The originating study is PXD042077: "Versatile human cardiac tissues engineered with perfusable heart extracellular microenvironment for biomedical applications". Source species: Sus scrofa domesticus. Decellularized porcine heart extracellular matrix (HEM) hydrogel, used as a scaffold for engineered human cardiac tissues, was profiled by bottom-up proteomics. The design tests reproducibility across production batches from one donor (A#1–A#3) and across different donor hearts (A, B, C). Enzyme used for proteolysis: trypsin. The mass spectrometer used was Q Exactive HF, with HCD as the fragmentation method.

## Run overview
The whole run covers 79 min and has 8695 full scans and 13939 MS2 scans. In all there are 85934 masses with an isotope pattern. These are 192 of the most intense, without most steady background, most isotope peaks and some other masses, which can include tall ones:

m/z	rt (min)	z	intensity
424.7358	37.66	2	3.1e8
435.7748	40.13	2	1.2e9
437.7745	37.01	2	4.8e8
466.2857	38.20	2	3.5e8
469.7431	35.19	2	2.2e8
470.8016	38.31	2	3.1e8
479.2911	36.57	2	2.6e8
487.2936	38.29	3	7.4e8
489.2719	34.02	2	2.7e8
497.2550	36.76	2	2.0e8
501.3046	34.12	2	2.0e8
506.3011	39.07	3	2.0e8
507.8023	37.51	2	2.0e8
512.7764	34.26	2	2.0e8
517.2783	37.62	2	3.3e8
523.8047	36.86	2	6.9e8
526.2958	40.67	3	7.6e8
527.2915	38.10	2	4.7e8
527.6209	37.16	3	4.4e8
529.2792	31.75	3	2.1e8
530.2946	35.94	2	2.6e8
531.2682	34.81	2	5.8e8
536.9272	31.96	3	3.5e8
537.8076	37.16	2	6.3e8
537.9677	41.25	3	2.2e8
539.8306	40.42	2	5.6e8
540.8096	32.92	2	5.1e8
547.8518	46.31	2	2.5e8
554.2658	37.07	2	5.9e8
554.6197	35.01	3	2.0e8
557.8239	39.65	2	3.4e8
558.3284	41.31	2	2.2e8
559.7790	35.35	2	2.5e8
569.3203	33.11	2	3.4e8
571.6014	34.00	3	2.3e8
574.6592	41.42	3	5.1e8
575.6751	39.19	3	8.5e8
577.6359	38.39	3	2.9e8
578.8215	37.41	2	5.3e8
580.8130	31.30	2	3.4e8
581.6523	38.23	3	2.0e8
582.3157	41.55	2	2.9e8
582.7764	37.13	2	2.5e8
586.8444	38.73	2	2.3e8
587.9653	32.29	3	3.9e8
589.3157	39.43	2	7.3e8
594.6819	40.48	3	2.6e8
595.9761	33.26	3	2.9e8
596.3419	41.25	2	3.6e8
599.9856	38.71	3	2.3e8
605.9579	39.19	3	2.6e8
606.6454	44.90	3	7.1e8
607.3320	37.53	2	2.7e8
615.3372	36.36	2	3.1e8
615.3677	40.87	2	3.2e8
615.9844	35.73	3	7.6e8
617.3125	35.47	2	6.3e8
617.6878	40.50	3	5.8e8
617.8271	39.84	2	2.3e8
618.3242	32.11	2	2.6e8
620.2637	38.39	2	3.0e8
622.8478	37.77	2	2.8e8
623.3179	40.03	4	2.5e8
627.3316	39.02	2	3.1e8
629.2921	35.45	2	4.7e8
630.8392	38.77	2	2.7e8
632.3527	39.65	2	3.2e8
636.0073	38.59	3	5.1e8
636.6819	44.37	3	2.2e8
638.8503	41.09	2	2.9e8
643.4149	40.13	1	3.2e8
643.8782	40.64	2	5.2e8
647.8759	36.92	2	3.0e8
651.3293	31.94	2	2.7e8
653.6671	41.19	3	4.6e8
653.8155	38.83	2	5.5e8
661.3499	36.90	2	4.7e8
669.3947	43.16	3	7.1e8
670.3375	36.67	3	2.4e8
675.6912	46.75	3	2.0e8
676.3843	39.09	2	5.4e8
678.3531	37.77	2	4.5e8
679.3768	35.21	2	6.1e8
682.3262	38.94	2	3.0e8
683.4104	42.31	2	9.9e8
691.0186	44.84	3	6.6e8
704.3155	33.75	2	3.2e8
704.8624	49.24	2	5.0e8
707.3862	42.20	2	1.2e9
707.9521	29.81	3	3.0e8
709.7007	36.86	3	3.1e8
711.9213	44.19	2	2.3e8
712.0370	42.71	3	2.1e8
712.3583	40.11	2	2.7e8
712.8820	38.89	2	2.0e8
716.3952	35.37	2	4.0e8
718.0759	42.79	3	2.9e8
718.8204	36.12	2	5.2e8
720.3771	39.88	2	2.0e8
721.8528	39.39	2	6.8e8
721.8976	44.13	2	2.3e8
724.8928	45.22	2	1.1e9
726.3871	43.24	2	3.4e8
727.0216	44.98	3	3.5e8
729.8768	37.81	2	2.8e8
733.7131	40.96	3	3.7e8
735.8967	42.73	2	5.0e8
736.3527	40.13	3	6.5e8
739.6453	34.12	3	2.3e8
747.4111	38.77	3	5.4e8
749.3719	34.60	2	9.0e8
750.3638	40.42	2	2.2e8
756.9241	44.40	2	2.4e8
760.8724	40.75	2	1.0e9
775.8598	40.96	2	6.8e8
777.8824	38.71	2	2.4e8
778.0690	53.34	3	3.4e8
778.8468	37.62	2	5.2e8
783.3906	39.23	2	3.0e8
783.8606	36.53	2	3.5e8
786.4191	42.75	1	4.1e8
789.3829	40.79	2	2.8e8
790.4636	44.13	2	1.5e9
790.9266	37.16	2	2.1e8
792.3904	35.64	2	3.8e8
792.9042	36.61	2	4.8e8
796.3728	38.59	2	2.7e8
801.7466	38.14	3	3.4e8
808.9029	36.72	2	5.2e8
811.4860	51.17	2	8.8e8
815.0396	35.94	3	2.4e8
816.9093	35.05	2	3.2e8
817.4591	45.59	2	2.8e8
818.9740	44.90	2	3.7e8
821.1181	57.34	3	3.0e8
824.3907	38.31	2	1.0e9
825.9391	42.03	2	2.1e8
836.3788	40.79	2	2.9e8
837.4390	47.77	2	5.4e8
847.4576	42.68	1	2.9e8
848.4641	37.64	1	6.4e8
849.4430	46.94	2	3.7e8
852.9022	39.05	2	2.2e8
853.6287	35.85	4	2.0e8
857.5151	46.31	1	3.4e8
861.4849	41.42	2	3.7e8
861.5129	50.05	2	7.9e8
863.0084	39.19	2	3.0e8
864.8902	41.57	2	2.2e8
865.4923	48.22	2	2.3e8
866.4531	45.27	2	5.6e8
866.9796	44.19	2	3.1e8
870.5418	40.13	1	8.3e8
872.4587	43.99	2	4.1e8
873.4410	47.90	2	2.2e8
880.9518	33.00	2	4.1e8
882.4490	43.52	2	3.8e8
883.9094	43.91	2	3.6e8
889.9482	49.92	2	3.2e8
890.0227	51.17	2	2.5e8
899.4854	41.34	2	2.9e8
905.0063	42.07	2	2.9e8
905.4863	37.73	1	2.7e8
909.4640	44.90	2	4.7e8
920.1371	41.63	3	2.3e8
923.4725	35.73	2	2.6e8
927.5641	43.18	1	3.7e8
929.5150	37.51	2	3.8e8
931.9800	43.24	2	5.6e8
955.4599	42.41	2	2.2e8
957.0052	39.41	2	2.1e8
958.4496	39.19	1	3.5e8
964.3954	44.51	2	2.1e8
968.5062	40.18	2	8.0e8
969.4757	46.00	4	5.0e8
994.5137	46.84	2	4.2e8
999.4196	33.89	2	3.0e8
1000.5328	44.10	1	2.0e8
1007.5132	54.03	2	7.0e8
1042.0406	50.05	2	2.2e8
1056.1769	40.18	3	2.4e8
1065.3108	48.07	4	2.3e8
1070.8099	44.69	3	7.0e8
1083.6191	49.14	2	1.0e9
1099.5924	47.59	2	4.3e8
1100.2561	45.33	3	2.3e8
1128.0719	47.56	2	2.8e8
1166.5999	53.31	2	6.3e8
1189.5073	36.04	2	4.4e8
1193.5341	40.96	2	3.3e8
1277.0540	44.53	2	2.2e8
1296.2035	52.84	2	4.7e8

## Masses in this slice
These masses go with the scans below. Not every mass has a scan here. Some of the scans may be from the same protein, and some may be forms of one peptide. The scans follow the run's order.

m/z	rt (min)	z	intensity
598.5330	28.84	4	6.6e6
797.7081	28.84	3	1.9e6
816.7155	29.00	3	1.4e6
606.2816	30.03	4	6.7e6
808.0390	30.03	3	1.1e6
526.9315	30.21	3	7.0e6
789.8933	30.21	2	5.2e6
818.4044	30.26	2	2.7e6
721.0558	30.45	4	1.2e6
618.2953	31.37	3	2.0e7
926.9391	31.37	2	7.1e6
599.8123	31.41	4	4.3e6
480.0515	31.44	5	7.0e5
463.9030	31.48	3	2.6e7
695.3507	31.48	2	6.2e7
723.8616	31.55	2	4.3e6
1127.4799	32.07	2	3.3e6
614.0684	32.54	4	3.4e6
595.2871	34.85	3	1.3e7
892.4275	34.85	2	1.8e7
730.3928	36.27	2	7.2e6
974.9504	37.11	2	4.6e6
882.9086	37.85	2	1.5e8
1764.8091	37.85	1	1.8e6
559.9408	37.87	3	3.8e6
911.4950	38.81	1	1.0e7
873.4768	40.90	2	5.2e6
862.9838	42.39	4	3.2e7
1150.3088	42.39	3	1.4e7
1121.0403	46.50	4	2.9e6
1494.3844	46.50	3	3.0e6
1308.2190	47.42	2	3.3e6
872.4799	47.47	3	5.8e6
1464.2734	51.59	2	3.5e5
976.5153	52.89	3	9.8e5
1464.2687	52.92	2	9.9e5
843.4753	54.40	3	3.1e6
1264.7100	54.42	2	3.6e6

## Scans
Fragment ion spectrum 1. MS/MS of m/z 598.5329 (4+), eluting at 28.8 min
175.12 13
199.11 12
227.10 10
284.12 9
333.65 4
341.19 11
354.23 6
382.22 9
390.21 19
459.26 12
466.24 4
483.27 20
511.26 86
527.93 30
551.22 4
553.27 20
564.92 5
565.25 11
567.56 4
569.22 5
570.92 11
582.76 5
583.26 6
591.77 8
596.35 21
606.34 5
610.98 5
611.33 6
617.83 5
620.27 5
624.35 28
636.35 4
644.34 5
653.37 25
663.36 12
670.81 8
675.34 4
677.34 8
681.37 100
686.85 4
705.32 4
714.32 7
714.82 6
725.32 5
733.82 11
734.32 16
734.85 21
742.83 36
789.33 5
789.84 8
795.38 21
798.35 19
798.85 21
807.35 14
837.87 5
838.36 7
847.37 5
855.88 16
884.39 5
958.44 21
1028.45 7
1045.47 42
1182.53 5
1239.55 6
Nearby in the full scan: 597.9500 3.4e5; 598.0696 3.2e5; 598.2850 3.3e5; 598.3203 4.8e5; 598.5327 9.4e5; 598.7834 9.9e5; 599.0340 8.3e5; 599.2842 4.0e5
Ions assigned:
y1	175.12
y3	390.21
y4	553.27
y6	795.38
y7	958.44
y8	1045.47
y9	1182.53
y9++	591.77
y10	1239.55
y10++	620.27
y11++	670.81
y12++	714.32
y13++	742.83
y14++	807.35
y15+++	570.92
y16++	884.39
b4	382.22
b5	511.26
b6	624.35
b7	681.37
b7++	341.19
y8-NH3	1028.45
y9-H2O++	582.76
y9-NH3++	583.26
y12-H2O++	705.32
y13-H2O++	733.82
y13-NH3++	734.32
y14-H2O++	798.35
y14-NH3++	798.85
b6-H2O	606.34
b7-H2O	663.36
a4	354.23
a5	483.27
a6	596.35
a7	653.37
internal PE-CO	199.11
internal PE	227.10
internal GPE	284.12
ID: RPGAELGPEGSTGHSYNQYSQR, 0.99

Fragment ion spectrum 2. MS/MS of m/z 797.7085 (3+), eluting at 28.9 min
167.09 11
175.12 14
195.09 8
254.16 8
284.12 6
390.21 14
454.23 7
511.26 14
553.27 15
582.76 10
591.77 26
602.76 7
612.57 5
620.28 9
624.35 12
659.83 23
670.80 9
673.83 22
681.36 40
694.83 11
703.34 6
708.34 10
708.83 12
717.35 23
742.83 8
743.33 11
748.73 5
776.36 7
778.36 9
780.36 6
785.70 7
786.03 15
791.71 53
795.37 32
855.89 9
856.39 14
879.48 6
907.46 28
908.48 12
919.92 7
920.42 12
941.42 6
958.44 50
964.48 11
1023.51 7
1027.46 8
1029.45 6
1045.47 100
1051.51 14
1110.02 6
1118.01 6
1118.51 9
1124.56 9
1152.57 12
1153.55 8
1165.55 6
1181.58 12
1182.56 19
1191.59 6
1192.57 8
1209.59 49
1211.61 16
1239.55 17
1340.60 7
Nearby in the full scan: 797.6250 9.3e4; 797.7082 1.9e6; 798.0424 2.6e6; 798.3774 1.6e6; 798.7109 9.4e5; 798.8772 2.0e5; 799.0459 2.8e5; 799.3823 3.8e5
The same neutral mass as scan 1, at another charge and at about the same time. The peaks in common include scan 1's y6, y7, y8, y9++, y10, y10++, y11++ and y13++.
Ions assigned:
y1	175.12
y3	390.21
y4	553.27
y6	795.37
y7	958.44
y8	1045.47
y9++	591.77
y10	1239.55
y10++	620.28
y11	1340.60
y11++	670.80
y13++	742.83
y21++	1118.01
b2	254.16
b5	511.26
b6	624.35
b7	681.36
b9	907.46
b9++	454.23
b10	964.48
b11	1051.51
b12	1152.57
b13	1209.59
b14++	673.83
b15++	717.35
b17++	855.89
b18++	919.92
y6-NH3	778.36
y7-NH3	941.42
y8-H2O	1027.46
y9-H2O++	582.76
b13-H2O	1191.59
b13-NH3	1192.57
b15-H2O++	708.34
b15-NH3++	708.83
a12	1124.56
precursor-H2O+++	791.71
internal GH-CO	167.09
internal GH	195.09
internal GPE	284.12
y13++ M+1	743.33
b17++ M+1	856.39
b18++ M+1	920.42
y21++ M+1	1118.51
ID: RPGAELGPEGSTGHSYNQYSQR, 0.99

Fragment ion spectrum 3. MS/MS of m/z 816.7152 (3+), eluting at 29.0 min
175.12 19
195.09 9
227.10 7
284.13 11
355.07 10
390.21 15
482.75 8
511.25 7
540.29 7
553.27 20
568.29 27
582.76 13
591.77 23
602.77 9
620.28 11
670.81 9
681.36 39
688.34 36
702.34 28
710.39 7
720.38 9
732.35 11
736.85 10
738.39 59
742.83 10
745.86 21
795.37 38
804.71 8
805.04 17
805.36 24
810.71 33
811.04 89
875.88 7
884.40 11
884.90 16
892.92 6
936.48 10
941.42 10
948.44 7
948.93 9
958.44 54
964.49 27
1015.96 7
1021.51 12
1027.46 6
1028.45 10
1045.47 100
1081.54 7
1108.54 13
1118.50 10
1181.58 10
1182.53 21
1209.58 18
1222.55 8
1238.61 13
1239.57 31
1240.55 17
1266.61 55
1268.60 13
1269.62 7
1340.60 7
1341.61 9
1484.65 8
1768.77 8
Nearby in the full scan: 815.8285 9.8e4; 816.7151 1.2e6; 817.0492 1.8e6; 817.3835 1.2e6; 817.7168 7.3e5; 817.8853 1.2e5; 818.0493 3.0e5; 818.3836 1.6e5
Against scan 2, this peptide measures about 57.02 Da heavier. Shared peaks include scan 2's y7, y8, y9++, y10, y10++, y11, y11++ and y13++. Moved by the same mass, divided by the ion's charge: that scan's b5 to 568.29, b6 to 681.36, b7 to 738.39, b9 to 964.49, b9++ to 482.75.
Ions assigned:
y1	175.12
y3	390.21
y4	553.27
y6	795.37
y7	958.44
y8	1045.47
y9	1182.53
y9++	591.77
y10	1239.57
y10++	620.28
y11	1340.60
y11++	670.81
y13	1484.65
y13++	742.83
b5	568.29
b6	681.36
b7	738.39
b9	964.49
b9++	482.75
b10	1021.51
b10++	511.25
b11	1108.54
b12	1209.58
b13	1266.61
b14++	702.34
b15++	745.86
b17++	884.40
b18++	948.44
y7-NH3	941.42
y8-H2O	1027.46
y8-NH3	1028.45
y9-H2O++	582.76
b7-H2O	720.38
b15-H2O++	736.85
b17-NH3++	875.88
a5	540.29
a7	710.39
a9	936.48
a12	1181.58
a13	1238.61
precursor-H2O+++	810.71
precursor-NH3+++	811.04
internal GH	195.09
internal PE	227.10
internal GPE	284.13
b17++ M+1	884.90
ID: (cam)-RPGAELGPEGSTGHSYNQYSQR, 0.50; RPGAE(cam)LGPEGSTGHSYNQYSQR, 0.05; something else, 0.45
The doubt is over which residue is modified.

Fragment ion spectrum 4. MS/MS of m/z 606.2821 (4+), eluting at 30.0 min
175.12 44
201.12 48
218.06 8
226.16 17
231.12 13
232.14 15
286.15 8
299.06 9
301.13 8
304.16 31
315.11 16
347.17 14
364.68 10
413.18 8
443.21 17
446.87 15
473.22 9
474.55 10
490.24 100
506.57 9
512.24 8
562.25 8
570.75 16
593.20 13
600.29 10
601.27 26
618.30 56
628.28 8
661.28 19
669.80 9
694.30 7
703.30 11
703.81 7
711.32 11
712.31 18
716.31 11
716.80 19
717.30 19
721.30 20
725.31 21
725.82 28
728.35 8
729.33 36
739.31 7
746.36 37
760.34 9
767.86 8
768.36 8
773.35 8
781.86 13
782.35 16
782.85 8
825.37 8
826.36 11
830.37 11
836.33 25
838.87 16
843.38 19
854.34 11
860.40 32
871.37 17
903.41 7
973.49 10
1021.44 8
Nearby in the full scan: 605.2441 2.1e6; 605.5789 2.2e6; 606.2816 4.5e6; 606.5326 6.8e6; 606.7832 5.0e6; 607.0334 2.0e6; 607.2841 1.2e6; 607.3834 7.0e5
Ions assigned:
y1	175.12
y2	304.16
y3	490.24
y4	618.30
y5	746.36
y6	860.40
y7	973.49
b2	226.16
b4	443.21
b6	721.30
b7	836.33
b9	1021.44
b11++	661.28
b12++	725.31
b13++	781.86
b14++	838.87
y2-H2O	286.15
y3-NH3	473.22
y4-H2O	600.29
y4-NH3	601.27
y5-H2O	728.35
y5-NH3	729.33
y5-H2O++	364.68
y6-NH3	843.38
b10-H2O++	570.75
b12-H2O++	716.31
b12-NH3++	716.80
b13-NH3++	773.35
b14-NH3++	830.37
internal GC(cam)	218.06
internal HY	301.13
internal PGC(cam)	315.11
internal PGC(cam)YD	593.20
b12-NH3++ M+1	717.30
b12++ M+1	725.82
ID: KPGC(cam)YDN(deam)GKHYQINQQWER, 0.98

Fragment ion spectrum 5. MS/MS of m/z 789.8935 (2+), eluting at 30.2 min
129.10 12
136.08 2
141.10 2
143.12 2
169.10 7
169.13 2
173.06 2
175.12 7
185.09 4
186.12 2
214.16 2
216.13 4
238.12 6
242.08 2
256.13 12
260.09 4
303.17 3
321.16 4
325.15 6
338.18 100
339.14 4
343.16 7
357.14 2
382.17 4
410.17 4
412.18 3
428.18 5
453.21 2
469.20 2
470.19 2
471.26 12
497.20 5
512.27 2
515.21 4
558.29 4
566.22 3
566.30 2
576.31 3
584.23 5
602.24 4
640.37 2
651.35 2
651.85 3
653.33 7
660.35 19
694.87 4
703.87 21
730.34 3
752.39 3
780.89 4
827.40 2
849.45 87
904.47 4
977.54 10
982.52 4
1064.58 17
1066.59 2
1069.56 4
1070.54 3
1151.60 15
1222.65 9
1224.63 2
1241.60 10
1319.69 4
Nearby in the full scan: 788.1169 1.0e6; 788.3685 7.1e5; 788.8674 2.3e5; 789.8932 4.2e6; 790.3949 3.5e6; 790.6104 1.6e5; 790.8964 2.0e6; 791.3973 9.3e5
Ions assigned:
y1	175.12
y2	338.18
y3	453.21
y4	566.30
y5	653.33
y6	752.39
y7	849.45
y8	977.54
y9	1064.58
y10	1151.60
y10++	576.31
y11	1222.65
y12	1319.69
y12++	660.35
y13++	703.87
b2	173.06
b3	260.09
b4	357.14
b5	428.18
b6	515.21
b7	602.24
b8	730.34
b9	827.40
b13	1241.60
y2-NH3	321.16
y12-H2O++	651.35
y13-H2O++	694.87
b3-H2O	242.08
b5-H2O	410.17
b6-H2O	497.20
b7-H2O	584.23
precursor-H2O++	780.89
internal PA-CO	141.10
internal PA	169.10
internal SP	185.09
internal SK	216.13
internal SPA-H2O	238.12
internal SPA	256.13
internal SSK	303.17
internal SPAS	343.16
internal PASSK	471.26
internal PVSID	512.27
imm(Y)	136.08
y12-H2O++ M+1	651.85
ID: GDSPASSKPVSIDYR, 0.99

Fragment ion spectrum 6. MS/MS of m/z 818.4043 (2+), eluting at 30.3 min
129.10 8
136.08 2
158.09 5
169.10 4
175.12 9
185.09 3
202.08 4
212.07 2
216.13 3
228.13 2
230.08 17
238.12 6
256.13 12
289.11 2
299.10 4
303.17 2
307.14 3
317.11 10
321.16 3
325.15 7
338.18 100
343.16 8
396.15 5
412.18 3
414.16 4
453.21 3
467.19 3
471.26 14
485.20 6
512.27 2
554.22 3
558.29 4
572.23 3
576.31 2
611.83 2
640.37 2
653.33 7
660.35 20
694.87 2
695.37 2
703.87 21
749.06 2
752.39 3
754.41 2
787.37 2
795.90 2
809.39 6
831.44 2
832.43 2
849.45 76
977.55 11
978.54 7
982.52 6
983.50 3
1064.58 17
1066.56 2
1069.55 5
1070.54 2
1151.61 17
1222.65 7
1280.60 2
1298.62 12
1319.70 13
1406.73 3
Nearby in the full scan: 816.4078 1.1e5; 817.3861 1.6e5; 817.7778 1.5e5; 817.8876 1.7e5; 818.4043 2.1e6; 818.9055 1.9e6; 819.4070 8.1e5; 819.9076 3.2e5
Compared with scan 5, the neutral mass is about 57.02 Da heavier. The peaks in common include scan 5's y8, y9, y10, y10++, y11, y12, y12++ and y13++. Shifted by that mass: scan 5's b2 to 230.08, b3 to 317.11, b4 to 414.16, b5 to 485.20, b6 to 572.23.
Ions assigned:
y1	175.12
y2	338.18
y3	453.21
y5	653.33
y6	752.39
y7	849.45
y8	977.55
y9	1064.58
y10	1151.61
y10++	576.31
y11	1222.65
y11++	611.83
y12	1319.70
y12++	660.35
y13	1406.73
y13++	703.87
b2	230.08
b3	317.11
b4	414.16
b5	485.20
b6	572.23
b13	1298.62
y1-NH3	158.09
y2-NH3	321.16
y7-H2O	831.44
y7-NH3	832.43
y13-H2O++	694.87
b2-H2O	212.07
b3-H2O	299.10
b4-H2O	396.15
b5-H2O	467.19
b6-H2O	554.22
a2	202.08
a3	289.11
precursor-H2O++	809.39
internal PA	169.10
internal SP	185.09
internal SK	216.13
internal SPA-H2O	238.12
internal SPA	256.13
internal SSK	303.17
internal SPAS	343.16
internal PASSK	471.26
internal PVSID	512.27
imm(Y)	136.08
y13-H2O++ M+1	695.37
ID: (cam)-GDSPASSKPVSIDYR, 0.70; something else, 0.30

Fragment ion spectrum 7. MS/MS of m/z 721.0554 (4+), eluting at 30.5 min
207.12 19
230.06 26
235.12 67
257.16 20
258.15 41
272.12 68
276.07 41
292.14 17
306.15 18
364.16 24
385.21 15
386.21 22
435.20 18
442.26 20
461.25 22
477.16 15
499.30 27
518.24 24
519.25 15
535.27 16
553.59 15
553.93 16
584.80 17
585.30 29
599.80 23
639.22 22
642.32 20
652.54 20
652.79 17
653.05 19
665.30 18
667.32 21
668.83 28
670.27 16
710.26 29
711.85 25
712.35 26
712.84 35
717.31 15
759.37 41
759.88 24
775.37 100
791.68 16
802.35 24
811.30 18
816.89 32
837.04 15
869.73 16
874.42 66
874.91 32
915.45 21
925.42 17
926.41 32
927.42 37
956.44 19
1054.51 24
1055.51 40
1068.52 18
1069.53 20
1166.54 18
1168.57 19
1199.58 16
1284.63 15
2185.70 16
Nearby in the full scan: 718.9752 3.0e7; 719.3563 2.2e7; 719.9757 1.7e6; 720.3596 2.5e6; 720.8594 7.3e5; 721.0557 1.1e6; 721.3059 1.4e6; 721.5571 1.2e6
Ions assigned:
y3	461.25
y6	775.37
y8	1068.52
y12++	759.37
y13++	816.89
y20+++	837.04
b2	276.07
b5	639.22
b6	710.26
b7	811.30
y2-H2O	257.16
y2-NH3	258.15
b8-H2O++	477.16
internal PHE	364.16
internal PHEA	435.20
ID: C(cam)DPHEATC(cam)YDDGKTYH(cam)VGEQWQK, 0.40; something else, 0.60

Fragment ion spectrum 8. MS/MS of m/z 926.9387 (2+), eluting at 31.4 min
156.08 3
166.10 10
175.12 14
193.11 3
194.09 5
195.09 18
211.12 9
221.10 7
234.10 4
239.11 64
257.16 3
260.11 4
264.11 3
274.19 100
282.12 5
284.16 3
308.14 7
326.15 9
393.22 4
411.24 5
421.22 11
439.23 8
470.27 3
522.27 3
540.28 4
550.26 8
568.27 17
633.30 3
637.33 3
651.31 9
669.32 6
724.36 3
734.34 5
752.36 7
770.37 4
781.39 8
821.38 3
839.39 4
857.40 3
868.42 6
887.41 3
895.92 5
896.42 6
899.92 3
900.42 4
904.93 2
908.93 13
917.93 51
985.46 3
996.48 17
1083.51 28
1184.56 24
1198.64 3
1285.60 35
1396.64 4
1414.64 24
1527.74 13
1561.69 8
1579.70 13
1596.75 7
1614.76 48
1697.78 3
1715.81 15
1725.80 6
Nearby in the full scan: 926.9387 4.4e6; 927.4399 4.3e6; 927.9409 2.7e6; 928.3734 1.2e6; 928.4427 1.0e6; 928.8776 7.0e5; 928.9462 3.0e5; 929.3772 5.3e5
Ions assigned:
y1	175.12
y2	274.19
y5	637.33
y6	724.36
y7	781.39
y8	868.42
y10	996.48
y11	1083.51
y12	1184.56
y13	1285.60
y14	1414.64
y15	1527.74
y16	1614.76
y17	1715.81
b2	239.11
b3	326.15
b4	439.23
b5	568.27
b6	669.32
b7	770.37
b8	857.40
b10	985.46
b16	1579.70
y2-NH3	257.16
y14-H2O	1396.64
y16-H2O	1596.75
b2-H2O	221.10
b3-H2O	308.14
b4-H2O	421.22
b5-H2O	550.26
b6-H2O	651.31
b7-H2O	752.36
b8-H2O	839.39
b16-H2O	1561.69
a2	211.12
a4	411.24
a5	540.28
precursor-H2O++	917.93
ID: HTSLQ(deam)TTSAGSGSFTDVR, 0.99

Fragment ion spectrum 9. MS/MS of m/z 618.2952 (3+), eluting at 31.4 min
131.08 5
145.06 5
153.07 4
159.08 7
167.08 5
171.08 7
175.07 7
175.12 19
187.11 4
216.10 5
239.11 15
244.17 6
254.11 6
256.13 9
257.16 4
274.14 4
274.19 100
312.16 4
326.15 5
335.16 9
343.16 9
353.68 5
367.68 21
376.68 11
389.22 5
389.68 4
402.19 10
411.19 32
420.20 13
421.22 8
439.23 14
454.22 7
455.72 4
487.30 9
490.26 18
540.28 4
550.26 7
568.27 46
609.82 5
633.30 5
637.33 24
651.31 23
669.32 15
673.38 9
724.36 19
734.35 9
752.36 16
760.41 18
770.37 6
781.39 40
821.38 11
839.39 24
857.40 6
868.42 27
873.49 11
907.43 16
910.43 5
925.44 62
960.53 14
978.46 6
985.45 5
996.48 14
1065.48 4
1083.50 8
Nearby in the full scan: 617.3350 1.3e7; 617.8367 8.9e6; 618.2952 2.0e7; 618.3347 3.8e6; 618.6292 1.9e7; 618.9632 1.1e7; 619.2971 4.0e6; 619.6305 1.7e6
Same neutral mass as scan 8, at another charge and at about the same time. The peaks in common include that scan's y1, y2, y5, y6, y7, y8, y10 and y11.
Ions assigned:
y1	175.12
y2	274.19
y3	389.22
y4	490.26
y5	637.33
y6	724.36
y7	781.39
y8	868.42
y9	925.44
y10	996.48
y11	1083.50
b2	239.11
b4	439.23
b5	568.27
b6	669.32
b6++	335.16
b7	770.37
b8	857.40
b10	985.45
y2-NH3	257.16
y6-H2O++	353.68
y9-H2O	907.43
y9-H2O++	454.22
y10-H2O	978.46
b4-H2O	421.22
b5-H2O	550.26
b6-H2O	651.31
b7-H2O	752.36
b7-H2O++	376.68
b8-H2O	839.39
b8-H2O++	420.20
b9-H2O	910.43
b9-H2O++	455.72
internal SA-CO	131.08
internal GS	145.06
internal SA	159.08
internal SAG	216.10
ID: HTSLQ(deam)TTSAGSGSFTDVR, 0.99

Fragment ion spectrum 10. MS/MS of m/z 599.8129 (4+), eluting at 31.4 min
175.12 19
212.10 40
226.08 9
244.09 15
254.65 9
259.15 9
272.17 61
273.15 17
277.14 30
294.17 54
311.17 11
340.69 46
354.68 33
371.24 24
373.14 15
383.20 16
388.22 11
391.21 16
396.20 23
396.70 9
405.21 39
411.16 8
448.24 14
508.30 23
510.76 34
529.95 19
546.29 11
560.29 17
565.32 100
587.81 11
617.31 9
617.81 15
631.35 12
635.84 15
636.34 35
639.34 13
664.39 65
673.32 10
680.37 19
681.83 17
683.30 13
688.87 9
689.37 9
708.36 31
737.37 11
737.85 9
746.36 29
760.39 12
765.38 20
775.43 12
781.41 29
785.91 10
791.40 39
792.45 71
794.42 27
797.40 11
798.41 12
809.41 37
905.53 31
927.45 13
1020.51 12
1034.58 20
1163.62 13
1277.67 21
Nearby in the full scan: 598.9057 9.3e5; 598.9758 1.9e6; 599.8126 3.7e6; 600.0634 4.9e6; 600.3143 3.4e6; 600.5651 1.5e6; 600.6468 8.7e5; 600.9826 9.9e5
Ions assigned:
y1	175.12
y2	272.17
y3	371.24
y4	508.30
y4++	254.65
y5	565.32
y6	664.39
y7	792.45
y8	905.53
y9	1034.58
y10	1163.62
y11	1277.67
y11++	639.34
y12++	688.87
y14++	794.42
y14+++	529.95
b2	294.17
b4	448.24
b5++	273.15
b6	708.36
b6++	354.68
b7	809.41
b7++	405.21
b9	1020.51
b9++	510.76
b10++	560.29
b11++	617.31
b12++	681.83
b13++	746.36
y7-NH3	775.43
y7-NH3++	388.22
y14-NH3++	785.91
b2-NH3	277.14
b7-H2O	791.40
b7-H2O++	396.20
b7-NH3++	396.70
b12-NH3++	673.32
b13-NH3++	737.85
a6	680.37
a7	781.41
internal PN	212.10
internal NE-H2O	226.08
internal NE	244.09
internal PNV	311.17
internal NEE	373.14
internal GHVP	391.21
internal PNVNEE	683.30
y12++ M+1	689.37
ID: HRPGPYTPNVNEEIQVGHVPR, 0.99

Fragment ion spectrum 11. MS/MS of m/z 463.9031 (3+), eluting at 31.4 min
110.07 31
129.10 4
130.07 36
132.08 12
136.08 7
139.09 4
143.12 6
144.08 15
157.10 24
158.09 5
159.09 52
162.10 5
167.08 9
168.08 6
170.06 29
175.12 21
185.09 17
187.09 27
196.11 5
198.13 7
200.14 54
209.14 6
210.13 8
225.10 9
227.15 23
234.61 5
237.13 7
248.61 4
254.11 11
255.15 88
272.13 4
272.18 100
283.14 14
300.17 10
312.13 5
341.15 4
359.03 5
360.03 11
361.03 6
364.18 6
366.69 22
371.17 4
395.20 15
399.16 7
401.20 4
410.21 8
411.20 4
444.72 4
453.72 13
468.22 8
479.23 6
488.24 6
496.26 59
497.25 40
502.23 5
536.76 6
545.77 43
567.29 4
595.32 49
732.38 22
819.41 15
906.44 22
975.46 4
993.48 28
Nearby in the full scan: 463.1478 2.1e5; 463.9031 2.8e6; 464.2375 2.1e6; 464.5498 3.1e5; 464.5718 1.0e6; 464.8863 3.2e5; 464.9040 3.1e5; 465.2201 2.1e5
Ions assigned:
y1	175.12
y3	395.20
y4	496.26
y5	595.32
y6	732.38
y6++	366.69
y7	819.41
y7++	410.21
y8	906.44
y8++	453.72
y9	993.48
y9++	497.25
y10++	545.77
y10+++	364.18
b2	300.17
y1-NH3	158.09
y4-NH3	479.23
y7-H2O++	401.20
y8-H2O++	444.72
y9-H2O	975.46
y9-H2O++	488.24
y10-H2O++	536.76
a2	272.18
internal PS-CO	157.10
internal PS-H2O	167.08
internal PS	185.09
internal HV-CO	209.14
internal SH	225.10
internal HV	237.13
internal PSS-H2O	254.11
internal PSS	272.13
internal SSH	312.13
internal SSSH	399.16
internal SSHV	411.20
imm(H)	110.07
imm(Y)	136.08
imm(W)	159.09
ID: WLPSSSHVTGYR, 0.99

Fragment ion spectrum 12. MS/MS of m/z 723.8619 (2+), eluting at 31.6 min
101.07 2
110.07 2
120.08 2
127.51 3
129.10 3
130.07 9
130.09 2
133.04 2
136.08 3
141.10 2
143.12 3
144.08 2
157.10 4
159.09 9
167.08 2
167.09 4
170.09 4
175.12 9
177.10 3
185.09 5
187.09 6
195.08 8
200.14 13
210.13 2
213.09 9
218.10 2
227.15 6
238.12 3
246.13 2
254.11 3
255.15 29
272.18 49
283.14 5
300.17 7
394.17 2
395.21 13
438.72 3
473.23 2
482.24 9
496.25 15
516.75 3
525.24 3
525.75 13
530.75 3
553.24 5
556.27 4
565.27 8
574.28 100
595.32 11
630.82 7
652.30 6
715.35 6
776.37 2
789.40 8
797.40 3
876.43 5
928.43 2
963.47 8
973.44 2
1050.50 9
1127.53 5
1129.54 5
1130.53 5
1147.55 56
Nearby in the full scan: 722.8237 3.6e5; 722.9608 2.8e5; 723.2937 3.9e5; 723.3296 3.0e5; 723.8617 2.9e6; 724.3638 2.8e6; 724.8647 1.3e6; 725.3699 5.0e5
Compared with scan 11, this peptide measures about 57.02 Da heavier. Shared peaks include that scan's b2, y1, y3, y4 and y5. Shifted by that mass, divided by the ion's charge: scan 11's y6 to 789.40, y7 to 876.43, y7++ to 438.72, y8 to 963.47, y8++ to 482.24.
Ions assigned:
y1	175.12
y3	395.21
y4	496.25
y5	595.32
y6	789.40
y7	876.43
y7++	438.72
y8	963.47
y8++	482.24
y9	1050.50
y9++	525.75
y10	1147.55
y10++	574.28
y11++	630.82
b2	300.17
y8-H2O++	473.23
y9-H2O++	516.75
y10-H2O	1129.54
y10-NH3	1130.53
y10-H2O++	565.27
a2	272.18
precursor-NH3++	715.35
internal PS-CO	157.10
internal PS-H2O	167.08
internal PS	185.09
internal PSSSH(cam)	553.24
internal PSSSH(cam)V	652.30
imm(H)	110.07
imm(Y)	136.08
imm(W)	159.09
ID: WLPSSSH(cam)VTGYR, 0.90

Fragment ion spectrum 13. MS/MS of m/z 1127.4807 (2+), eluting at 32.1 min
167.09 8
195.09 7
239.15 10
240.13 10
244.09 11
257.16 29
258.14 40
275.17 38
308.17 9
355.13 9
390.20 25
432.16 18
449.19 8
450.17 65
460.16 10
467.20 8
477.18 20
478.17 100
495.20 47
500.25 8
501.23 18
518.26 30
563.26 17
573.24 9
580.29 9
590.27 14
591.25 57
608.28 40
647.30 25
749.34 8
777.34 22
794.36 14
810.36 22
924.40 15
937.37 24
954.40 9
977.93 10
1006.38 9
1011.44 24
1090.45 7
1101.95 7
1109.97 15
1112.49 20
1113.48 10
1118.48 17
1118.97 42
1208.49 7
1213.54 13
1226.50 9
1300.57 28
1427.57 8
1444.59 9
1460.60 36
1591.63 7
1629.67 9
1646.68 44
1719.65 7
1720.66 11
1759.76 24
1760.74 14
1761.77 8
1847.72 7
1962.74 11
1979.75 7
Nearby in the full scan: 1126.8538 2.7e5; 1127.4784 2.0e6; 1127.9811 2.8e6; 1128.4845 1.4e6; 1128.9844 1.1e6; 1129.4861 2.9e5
Ions assigned:
y2	275.17
y3	390.20
y4	518.26
y5	647.30
y6	810.36
y7	924.40
y8	1011.44
y9	1112.49
y10	1213.54
y11	1300.57
y12	1460.60
y13	1646.68
y14	1759.76
b2	244.09
b4	495.20
b5	608.28
b6	794.36
b7	954.40
b12	1444.59
y2-H2O	257.16
y2-NH3	258.14
y4-H2O	500.25
y4-NH3	501.23
y13-NH3	1629.67
b4-H2O	477.18
b4-NH3	478.17
b5-H2O	590.27
b5-NH3	591.25
b6-NH3	777.34
b7-NH3	937.37
b10-NH3	1226.50
b12-NH3	1427.57
b15-NH3	1847.72
b16-NH3	1962.74
a4	467.20
a5	580.29
precursor-H2O++	1118.48
precursor-NH3++	1118.97
internal H(cam)L	308.17
ID: QDGH(cam)LWC(cam)STTSNYEQDQK, 0.70; something else, 0.30

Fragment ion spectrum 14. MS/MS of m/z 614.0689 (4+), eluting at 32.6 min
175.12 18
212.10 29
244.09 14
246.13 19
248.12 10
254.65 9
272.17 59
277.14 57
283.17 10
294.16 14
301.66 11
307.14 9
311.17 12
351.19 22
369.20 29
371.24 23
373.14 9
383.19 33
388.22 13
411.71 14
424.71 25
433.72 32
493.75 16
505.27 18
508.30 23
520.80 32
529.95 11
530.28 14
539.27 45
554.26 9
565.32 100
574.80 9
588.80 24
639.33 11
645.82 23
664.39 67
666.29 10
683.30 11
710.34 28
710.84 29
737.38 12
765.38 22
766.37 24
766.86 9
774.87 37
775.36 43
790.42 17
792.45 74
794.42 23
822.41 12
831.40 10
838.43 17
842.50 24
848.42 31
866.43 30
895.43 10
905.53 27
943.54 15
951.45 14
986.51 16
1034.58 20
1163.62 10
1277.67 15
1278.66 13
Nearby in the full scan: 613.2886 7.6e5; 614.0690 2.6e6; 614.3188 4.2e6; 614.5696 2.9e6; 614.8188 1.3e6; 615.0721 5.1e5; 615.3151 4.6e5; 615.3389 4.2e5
Against scan 10, the neutral mass is about 57.02 Da heavier. Recurring here: that scan's y7, y8, y9, y10, y11, y11++, y14++ and y14+++. Moved by the same mass, divided by the ion's charge: that scan's b2 to 351.19, b5++ to 301.66, b6 to 765.38, b6++ to 383.19, b7 to 866.43.
Ions assigned:
y1	175.12
y2	272.17
y3	371.24
y4	508.30
y4++	254.65
y5	565.32
y5++	283.17
y6	664.39
y7	792.45
y8	905.53
y9	1034.58
y10	1163.62
y11	1277.67
y11++	639.33
y14++	794.42
y14+++	529.95
b2	351.19
b5++	301.66
b6	765.38
b6++	383.19
b7	866.43
b7++	433.72
b9++	539.27
b10++	588.80
b11++	645.82
b12++	710.34
b13++	774.87
b14++	831.40
b15++	895.43
y7-NH3++	388.22
y13-NH3++	737.38
b7-H2O	848.42
b7-H2O++	424.71
b14-H2O++	822.41
a7	838.43
internal PN	212.10
internal NE	244.09
internal VGH	294.16
internal PNV	311.17
internal NEE	373.14
internal PNVNE	554.26
internal PNVNEE	683.30
y14+++ M+1	530.28
b12++ M+1	710.84
ID: H(cam)RPGPYTPNVNEEIQVGHVPR, 0.50; (cam)-HRPGPYTPNVNEEIQVGHVPR, 0.15; something else, 0.35
The doubt is over which residue is modified.

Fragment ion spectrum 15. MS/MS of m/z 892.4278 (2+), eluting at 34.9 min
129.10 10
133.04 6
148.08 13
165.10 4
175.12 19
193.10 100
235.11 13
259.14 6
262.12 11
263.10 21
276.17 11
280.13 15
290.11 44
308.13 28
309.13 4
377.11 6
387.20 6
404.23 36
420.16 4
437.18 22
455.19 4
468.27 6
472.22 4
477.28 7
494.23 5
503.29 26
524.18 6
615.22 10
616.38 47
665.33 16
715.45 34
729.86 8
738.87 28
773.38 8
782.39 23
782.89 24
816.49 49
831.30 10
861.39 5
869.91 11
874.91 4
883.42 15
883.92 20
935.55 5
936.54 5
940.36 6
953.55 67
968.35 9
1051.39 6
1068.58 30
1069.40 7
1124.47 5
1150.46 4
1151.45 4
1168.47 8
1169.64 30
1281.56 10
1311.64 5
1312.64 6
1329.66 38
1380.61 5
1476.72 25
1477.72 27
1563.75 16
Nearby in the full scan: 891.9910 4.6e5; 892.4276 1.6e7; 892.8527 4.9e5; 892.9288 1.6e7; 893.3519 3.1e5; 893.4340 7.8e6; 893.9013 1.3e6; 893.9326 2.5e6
Ions assigned:
y1	175.12
y2	276.17
y3	404.23
y4	503.29
y5	616.38
y6	715.45
y7	816.49
y8	953.55
y8++	477.28
y9	1068.58
y10	1169.64
y11	1329.66
y11++	665.33
y12	1476.72
y12++	738.87
y13	1563.75
y13++	782.39
b2	308.13
b3	455.19
b4	615.22
b6	831.30
b7	968.35
b8	1069.40
b9	1168.47
b10	1281.56
b11	1380.61
y2-NH3	259.14
y3-NH3	387.20
y8-H2O	935.55
y8-NH3	936.54
y8-H2O++	468.27
y11-H2O	1311.64
y11-NH3	1312.64
y12-H2O++	729.86
y13-H2O++	773.38
b2-H2O	290.11
b3-H2O	437.18
b8-H2O	1051.39
b9-H2O	1150.46
a1	193.10
a2	280.13
a7	940.36
precursor-H2O++	883.42
precursor-NH3++	883.92
internal SF	235.11
internal C(cam)TD	377.11
internal FC(cam)TD	524.18
imm(C(cam))	133.04
y13++ M+1	782.89
y12 M+1	1477.72
ID: (cam)-YSFC(cam)TDHTVLVQTR, 0.85; something else, 0.15

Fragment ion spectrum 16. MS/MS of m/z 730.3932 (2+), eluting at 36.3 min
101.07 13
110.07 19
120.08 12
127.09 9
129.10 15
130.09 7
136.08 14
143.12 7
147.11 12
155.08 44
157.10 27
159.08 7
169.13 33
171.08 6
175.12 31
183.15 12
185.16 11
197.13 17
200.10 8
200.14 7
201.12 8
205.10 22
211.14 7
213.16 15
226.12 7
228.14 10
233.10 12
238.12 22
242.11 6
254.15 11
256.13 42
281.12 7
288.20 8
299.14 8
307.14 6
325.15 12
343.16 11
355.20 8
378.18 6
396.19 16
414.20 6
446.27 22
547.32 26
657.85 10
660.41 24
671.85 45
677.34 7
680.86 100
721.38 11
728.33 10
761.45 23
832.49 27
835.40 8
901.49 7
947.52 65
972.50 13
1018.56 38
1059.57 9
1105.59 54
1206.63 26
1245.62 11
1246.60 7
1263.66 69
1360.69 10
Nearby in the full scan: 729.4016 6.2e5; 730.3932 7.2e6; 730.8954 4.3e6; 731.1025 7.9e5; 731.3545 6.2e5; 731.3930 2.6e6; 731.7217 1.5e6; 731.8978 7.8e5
Ions assigned:
y1	175.12
y4	446.27
y5	547.32
y6	660.41
y7	761.45
y8	832.49
y9	947.52
y10	1018.56
y11	1105.59
y12	1206.63
y13	1263.66
y14++	680.86
b2	197.13
b3	254.15
b4	355.20
y14-H2O++	671.85
a2	169.13
precursor-H2O++	721.38
internal PG-CO	127.09
internal PG	155.08
internal GT	159.08
internal PGT-H2O	238.12
internal PGT	256.13
internal PGTS	343.16
internal PGTSA	414.20
ID: VPGTSAS(fo)ATLTGLTR, 0.90

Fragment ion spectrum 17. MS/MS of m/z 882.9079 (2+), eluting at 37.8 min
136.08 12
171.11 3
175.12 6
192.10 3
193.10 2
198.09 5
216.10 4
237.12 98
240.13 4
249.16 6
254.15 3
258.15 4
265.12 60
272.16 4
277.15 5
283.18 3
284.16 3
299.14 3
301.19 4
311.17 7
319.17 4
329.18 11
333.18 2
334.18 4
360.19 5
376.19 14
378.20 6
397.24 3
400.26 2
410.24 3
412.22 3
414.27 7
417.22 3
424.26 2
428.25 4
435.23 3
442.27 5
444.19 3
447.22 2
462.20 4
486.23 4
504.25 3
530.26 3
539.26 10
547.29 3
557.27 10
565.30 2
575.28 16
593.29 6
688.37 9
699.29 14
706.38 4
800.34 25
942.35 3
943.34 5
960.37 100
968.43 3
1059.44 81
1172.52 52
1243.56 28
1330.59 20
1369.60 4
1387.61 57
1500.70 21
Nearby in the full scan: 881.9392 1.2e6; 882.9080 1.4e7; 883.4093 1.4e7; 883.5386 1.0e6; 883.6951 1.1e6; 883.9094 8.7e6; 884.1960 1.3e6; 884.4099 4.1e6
Ions assigned:
y1	175.12
y3	319.17
y4	376.19
y5	539.26
y6	699.29
y7	800.34
y8	960.37
y9	1059.44
y10	1172.52
y11	1243.56
y12	1330.59
y13	1387.61
y14	1500.70
b2	265.12
b3	378.20
b4	435.23
b6	593.29
b7	706.38
y8-H2O	942.35
y8-NH3	943.34
y13-H2O	1369.60
b3-H2O	360.19
b4-H2O	417.22
b5-H2O	504.25
b6-H2O	575.28
b7-H2O	688.37
a2	237.12
a6	565.30
internal LG	171.11
internal GSA-H2O	198.09
internal GSA	216.10
internal LGS-H2O	240.13
internal YL-CO	249.16
internal SAL-H2O	254.15
internal LGS	258.15
internal SAL	272.16
internal YL	277.15
internal LGSA	329.18
internal YLG	334.18
imm(Y)	136.08
ID: TYLGSALVC(cam)TC(cam)YGGSR, 0.99

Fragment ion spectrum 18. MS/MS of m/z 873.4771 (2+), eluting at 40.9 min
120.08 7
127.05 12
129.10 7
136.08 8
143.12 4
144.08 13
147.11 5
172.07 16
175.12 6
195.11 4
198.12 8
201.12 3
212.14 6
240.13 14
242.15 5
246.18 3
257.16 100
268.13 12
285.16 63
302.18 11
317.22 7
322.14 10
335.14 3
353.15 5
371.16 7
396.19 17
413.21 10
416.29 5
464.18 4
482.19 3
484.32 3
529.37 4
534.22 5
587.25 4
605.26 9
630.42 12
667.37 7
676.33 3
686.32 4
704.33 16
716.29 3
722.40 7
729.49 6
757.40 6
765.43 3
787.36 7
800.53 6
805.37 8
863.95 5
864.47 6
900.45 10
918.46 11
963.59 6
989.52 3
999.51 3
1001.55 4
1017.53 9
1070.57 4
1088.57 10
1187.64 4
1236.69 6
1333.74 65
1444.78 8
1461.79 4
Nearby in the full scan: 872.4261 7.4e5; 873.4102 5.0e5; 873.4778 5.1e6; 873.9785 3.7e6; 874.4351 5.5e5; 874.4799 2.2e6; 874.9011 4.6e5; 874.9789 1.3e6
Ions assigned:
y1	147.11
y2	246.18
y3	317.22
y4	416.29
y5	529.37
y6	630.42
y7	729.49
y8	800.53
y9	963.59
y12	1236.69
y13	1333.74
y13++	667.37
y14	1461.79
b1	172.07
b2	285.16
b3	413.21
y1-H2O	129.10
y14-NH3	1444.78
y14-H2O++	722.40
b2-NH3	268.13
b3-NH3	396.19
a1	144.08
a2	257.16
precursor-H2O++	864.47
internal VT	201.12
internal LQ	242.15
internal PGSE	371.16
internal PGSEY	534.22
internal PGSEYA	605.26
imm(Y)	136.08
ID: (cam)-NLQPGSEYAVTLVAVK, 0.85; something else, 0.15

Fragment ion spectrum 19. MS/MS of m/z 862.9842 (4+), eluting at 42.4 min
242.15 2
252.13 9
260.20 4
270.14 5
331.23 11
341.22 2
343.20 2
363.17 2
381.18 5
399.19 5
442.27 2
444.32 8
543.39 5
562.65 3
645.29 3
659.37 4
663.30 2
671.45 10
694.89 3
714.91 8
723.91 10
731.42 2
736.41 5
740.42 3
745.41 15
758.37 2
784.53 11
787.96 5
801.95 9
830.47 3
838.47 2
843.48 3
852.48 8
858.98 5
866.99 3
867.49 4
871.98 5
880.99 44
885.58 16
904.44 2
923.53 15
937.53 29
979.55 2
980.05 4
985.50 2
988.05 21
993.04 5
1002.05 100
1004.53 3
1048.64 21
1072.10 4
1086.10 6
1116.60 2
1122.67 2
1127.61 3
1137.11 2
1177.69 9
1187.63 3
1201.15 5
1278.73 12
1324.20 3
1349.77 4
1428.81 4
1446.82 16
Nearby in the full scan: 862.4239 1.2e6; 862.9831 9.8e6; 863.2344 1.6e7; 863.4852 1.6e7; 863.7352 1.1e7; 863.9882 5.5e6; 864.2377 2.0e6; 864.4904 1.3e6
Ions assigned:
y2	260.20
y3	331.23
y4	444.32
y5	543.39
y6	671.45
y7	784.53
y8	885.58
y9	1048.64
y10	1177.69
y11	1278.73
y12	1349.77
y13	1446.82
y13++	723.91
b12++	659.37
b13++	694.89
b14++	745.41
b15++	801.95
b16++	852.48
b17++	880.99
b18++	937.53
b19++	1002.05
b21++	1086.10
b23++	1201.15
y13-H2O	1428.81
y13-H2O++	714.91
b14-H2O++	736.41
b16-H2O++	843.48
b17-H2O++	871.98
b19-H2O++	993.04
b22-H2O++	1127.61
b25-H2O++	1324.20
internal IQ	242.15
internal PAT-H2O	252.13
internal PAT	270.14
internal IQV	341.22
internal TIQ	343.20
internal EPAT	399.19
internal TIQV	442.27
internal PATEYT	663.30
ID: EVVPRPRPGVTEATITGLEPATEYTIQVIALK, 0.99

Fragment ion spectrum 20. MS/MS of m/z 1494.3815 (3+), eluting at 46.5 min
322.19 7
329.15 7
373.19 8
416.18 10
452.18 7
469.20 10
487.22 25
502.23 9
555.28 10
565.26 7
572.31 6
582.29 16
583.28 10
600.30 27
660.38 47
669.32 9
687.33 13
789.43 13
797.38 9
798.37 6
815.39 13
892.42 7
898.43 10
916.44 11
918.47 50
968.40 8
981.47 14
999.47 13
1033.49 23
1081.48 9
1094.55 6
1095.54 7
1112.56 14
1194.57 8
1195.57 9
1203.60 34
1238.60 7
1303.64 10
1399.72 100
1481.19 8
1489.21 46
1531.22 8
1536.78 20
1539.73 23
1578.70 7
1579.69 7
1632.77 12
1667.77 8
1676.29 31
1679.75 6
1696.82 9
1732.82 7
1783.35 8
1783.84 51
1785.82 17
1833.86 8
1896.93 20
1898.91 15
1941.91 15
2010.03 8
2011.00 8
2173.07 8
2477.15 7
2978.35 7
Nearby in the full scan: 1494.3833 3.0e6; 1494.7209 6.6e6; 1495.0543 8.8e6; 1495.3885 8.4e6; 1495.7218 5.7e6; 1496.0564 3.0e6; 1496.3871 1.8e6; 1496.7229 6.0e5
Ions assigned:
y2	322.19
y5	660.38
y6	789.43
y7	918.47
y8	1033.49
y10	1203.60
y12	1399.72
y13	1536.78
y14	1696.82
y15	1783.84
y15++	892.42
y16	1896.93
y17	2010.03
y18	2173.07
y21++	1238.60
y25++	1489.21
y26++	1539.73
y27++	1632.77
y28++	1676.29
y29++	1732.82
y30++	1783.35
y31++	1833.86
b4	416.18
b5	487.22
b6	600.30
b7	687.33
b8	815.39
b9	916.44
y26-NH3++	1531.22
y28-NH3++	1667.77
b5-H2O	469.20
b6-H2O	582.29
b6-NH3	583.28
b7-H2O	669.32
b8-H2O	797.38
b8-NH3	798.37
b9-H2O	898.43
b10-H2O	999.47
b11-H2O	1112.56
a6	572.31
internal QEA	329.15
internal PFQ	373.19
internal PFQE	502.23
ID: TGQEALSQTTISWTPFQESSEYIISC(cam)HPVGIDEEPLQFR, 0.99

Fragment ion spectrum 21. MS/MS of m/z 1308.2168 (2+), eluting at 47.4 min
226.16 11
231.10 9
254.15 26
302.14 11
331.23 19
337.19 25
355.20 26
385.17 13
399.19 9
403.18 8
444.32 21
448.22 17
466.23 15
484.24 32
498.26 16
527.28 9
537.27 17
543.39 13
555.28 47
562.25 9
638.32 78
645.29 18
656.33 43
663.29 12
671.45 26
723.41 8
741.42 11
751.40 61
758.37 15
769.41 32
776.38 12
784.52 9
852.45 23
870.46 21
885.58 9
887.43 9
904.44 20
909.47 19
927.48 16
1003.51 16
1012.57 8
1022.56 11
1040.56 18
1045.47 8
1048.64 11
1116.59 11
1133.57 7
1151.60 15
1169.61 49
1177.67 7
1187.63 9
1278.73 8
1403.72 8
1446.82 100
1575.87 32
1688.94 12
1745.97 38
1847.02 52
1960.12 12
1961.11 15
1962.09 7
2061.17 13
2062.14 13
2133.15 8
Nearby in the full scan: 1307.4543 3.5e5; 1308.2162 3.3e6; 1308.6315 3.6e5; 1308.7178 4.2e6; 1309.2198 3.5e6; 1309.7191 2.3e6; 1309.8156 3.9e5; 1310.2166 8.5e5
Relative to scan 19, this peptide measures about 833.49 Da lighter. Shared peaks include that scan's y4, y5, y6, y8, y9, y10, y11 and y13.
Ions assigned:
y3	331.23
y4	444.32
y5	543.39
y6	671.45
y8	885.58
y9	1048.64
y10	1177.67
y11	1278.73
y13	1446.82
y14	1575.87
y15	1688.94
y16	1745.97
y17	1847.02
y18	1960.12
y19	2061.17
b3	254.15
b4	355.20
b5	484.24
b6	555.28
b7	656.33
b8	769.41
b9	870.46
b10	927.48
b11	1040.56
b12	1169.61
b4-H2O	337.19
b5-H2O	466.23
b6-H2O	537.27
b7-H2O	638.32
b8-H2O	751.40
b9-H2O	852.45
b10-H2O	909.47
b11-H2O	1022.56
b12-H2O	1151.60
a3	226.16
a6	527.28
a11	1012.57
internal TE	231.10
internal TEA	302.14
internal EPAT	399.19
internal TEAT	403.18
internal PATEY	562.25
y18 M+1	1961.11
ID: PGVTEATITGLEPATEYTIQVIALK, 0.99

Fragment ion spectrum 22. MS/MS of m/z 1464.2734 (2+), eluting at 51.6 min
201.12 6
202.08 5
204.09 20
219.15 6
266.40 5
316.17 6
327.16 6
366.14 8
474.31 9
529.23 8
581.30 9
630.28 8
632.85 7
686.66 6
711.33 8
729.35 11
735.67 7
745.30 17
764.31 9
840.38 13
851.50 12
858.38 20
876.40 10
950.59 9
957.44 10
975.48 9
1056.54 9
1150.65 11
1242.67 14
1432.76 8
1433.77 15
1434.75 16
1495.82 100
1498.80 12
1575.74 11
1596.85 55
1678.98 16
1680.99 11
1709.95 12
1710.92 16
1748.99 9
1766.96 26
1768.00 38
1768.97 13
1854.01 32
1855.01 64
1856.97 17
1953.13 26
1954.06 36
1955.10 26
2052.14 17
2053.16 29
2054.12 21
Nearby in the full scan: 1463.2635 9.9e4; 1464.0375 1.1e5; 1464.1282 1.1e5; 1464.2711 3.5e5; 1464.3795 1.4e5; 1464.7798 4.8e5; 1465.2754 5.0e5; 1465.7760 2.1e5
Ions assigned:
y4	474.31
y7	851.50
y8	950.59
y10	1242.67
y13	1495.82
y14	1596.85
y15	1709.95
y16	1766.96
y17	1854.01
y19	2052.14
b9	876.40
b10	975.48
y16-H2O	1748.99
b8-H2O	745.30
b9-H2O	858.38
b10-H2O	957.44
b11-H2O	1056.54
a2	201.12
y17 M+1	1855.01
y19 M+1	2053.16
ID: EVTSDSGSIVVSGLTPGVEYVYTISVLR, 0.90

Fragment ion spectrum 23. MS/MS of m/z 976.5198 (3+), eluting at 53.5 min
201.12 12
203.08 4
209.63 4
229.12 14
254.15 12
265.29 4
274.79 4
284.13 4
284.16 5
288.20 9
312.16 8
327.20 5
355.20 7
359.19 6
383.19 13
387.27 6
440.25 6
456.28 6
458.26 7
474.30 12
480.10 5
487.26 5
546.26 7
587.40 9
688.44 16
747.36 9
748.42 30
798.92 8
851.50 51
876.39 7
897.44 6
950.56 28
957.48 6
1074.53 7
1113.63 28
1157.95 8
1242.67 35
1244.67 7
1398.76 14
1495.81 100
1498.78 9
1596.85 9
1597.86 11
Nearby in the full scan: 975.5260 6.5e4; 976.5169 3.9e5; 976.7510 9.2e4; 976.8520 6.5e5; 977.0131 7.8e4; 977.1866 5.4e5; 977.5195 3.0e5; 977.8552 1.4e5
Same neutral mass as scan 22, at another charge, but 2 min later. Recurring here: that scan's b9, y4, y7, y10, y13 and y14.
Ions assigned:
y2	288.20
y3	387.27
y4	474.30
y5	587.40
y6	688.44
y7	851.50
y8	950.56
y9	1113.63
y10	1242.67
y12	1398.76
y13	1495.81
y13++	748.42
y14	1596.85
y14++	798.92
b2	229.12
b9	876.39
b11	1074.53
b3-H2O	312.16
a2	201.12
internal PGV	254.15
internal SGLT	359.19
internal PGVE	383.19
y14 M+1	1597.86
ID: EVTSDSGSIVVSGLTPGVEYVYTISVLR, 0.99

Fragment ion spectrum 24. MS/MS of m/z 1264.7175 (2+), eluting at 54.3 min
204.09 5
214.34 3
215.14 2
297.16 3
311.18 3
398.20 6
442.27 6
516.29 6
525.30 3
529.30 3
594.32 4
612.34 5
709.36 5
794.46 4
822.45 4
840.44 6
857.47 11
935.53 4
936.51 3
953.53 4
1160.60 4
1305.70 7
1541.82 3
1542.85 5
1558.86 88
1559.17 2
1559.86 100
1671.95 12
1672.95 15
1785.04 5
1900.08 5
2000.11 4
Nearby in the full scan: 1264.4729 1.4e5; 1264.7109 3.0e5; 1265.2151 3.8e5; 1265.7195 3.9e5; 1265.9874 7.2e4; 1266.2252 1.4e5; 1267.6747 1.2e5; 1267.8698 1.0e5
Ions assigned:
y5	516.29
y15	1558.86
y16	1671.95
y17	1785.04
y19	2000.11
b5	529.30
b8	857.47
b3-H2O	297.16
b4-H2O	398.20
b6-H2O	612.34
b9-NH3	953.53
internal IT	215.14
internal LTNL	442.27
y15 M+1	1559.86
y16 M+1	1672.95
ID: NSITLTNLIPGVEYVVSIVAVNGR, 0.90

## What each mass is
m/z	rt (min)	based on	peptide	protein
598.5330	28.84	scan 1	RPGAELGPEGSTGHSYNQYSQR	FN1
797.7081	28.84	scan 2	RPGAELGPEGSTGHSYNQYSQR	FN1
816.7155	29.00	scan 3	(cam)-RPGAELGPEGSTGHSYNQYSQR (uncertain)	FN1, if the peptide is right
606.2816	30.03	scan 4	KPGC(cam)YDN(deam)GKHYQINQQWER	FN1
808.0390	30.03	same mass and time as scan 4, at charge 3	KPGC(cam)YDN(deam)GKHYQINQQWER	FN1
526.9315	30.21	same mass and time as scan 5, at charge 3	GDSPASSKPVSIDYR	FN1
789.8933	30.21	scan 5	GDSPASSKPVSIDYR	FN1
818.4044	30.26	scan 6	(cam)-GDSPASSKPVSIDYR (uncertain)	FN1, if the peptide is right
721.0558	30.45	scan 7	C(cam)DPHEATC(cam)YDDGKTYH(cam)VGEQWQK (only a guess)	FN1, if the peptide is right
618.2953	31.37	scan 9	HTSLQ(deam)TTSAGSGSFTDVR	FN1
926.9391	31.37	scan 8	HTSLQ(deam)TTSAGSGSFTDVR	FN1
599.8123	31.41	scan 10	HRPGPYTPNVNEEIQVGHVPR	FN1
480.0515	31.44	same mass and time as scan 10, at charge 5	HRPGPYTPNVNEEIQVGHVPR	FN1
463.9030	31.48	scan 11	WLPSSSHVTGYR	FN1
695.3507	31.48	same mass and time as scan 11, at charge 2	WLPSSSHVTGYR	FN1
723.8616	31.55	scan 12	WLPSSSH(cam)VTGYR	FN1
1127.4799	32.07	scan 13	QDGH(cam)LWC(cam)STTSNYEQDQK (uncertain)	FN1, if the peptide is right
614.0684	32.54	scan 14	H(cam)RPGPYTPNVNEEIQVGHVPR (uncertain)	FN1, if the peptide is right
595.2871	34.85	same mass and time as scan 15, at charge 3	(cam)-YSFC(cam)TDHTVLVQTR	FN1
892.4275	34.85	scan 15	(cam)-YSFC(cam)TDHTVLVQTR	FN1
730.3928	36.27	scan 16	VPGTSAS(fo)ATLTGLTR	FN1
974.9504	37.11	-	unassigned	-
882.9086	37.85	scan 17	TYLGSALVC(cam)TC(cam)YGGSR	FN1
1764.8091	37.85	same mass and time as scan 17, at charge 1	TYLGSALVC(cam)TC(cam)YGGSR	FN1
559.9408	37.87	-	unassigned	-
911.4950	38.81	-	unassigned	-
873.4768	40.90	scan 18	(cam)-NLQPGSEYAVTLVAVK	FN1
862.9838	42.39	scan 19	EVVPRPRPGVTEATITGLEPATEYTIQVIALK	FN1
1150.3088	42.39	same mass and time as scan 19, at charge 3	EVVPRPRPGVTEATITGLEPATEYTIQVIALK	FN1
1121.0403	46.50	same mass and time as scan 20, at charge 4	TGQEALSQTTISWTPFQESSEYIISC(cam)HPVGIDEEPLQFR	FN1
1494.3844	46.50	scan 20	TGQEALSQTTISWTPFQESSEYIISC(cam)HPVGIDEEPLQFR	FN1
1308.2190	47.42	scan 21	PGVTEATITGLEPATEYTIQVIALK	FN1
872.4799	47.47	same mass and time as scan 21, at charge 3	PGVTEATITGLEPATEYTIQVIALK	FN1
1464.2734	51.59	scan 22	EVTSDSGSIVVSGLTPGVEYVYTISVLR	FN1
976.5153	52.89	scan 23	EVTSDSGSIVVSGLTPGVEYVYTISVLR	FN1
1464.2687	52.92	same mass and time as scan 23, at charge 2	EVTSDSGSIVVSGLTPGVEYVYTISVLR	FN1
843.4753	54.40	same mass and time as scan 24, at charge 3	NSITLTNLIPGVEYVVSIVAVNGR	FN1
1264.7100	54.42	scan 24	NSITLTNLIPGVEYVVSIVAVNGR	FN1

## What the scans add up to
- Scans 1, 2, 4, 5, 8, 9, 10, 11, 12, 15, 16, 17, 18, 19, 20, 21, 22, 23 and 24: 15 peptides of Fibronectin (FN1, A0A8D1VDG8). These scans cover residues 49-83, 274-291, 399-412, 1056-1071, 1131-1158, 1503-1526, 1617-1631, 1654-1665, 2038-2069, 2163-2183, 2203-2256 and 2427-2448 of its 2478 residues. Scans 3, 6, 7, 13 and 14 may belong here too.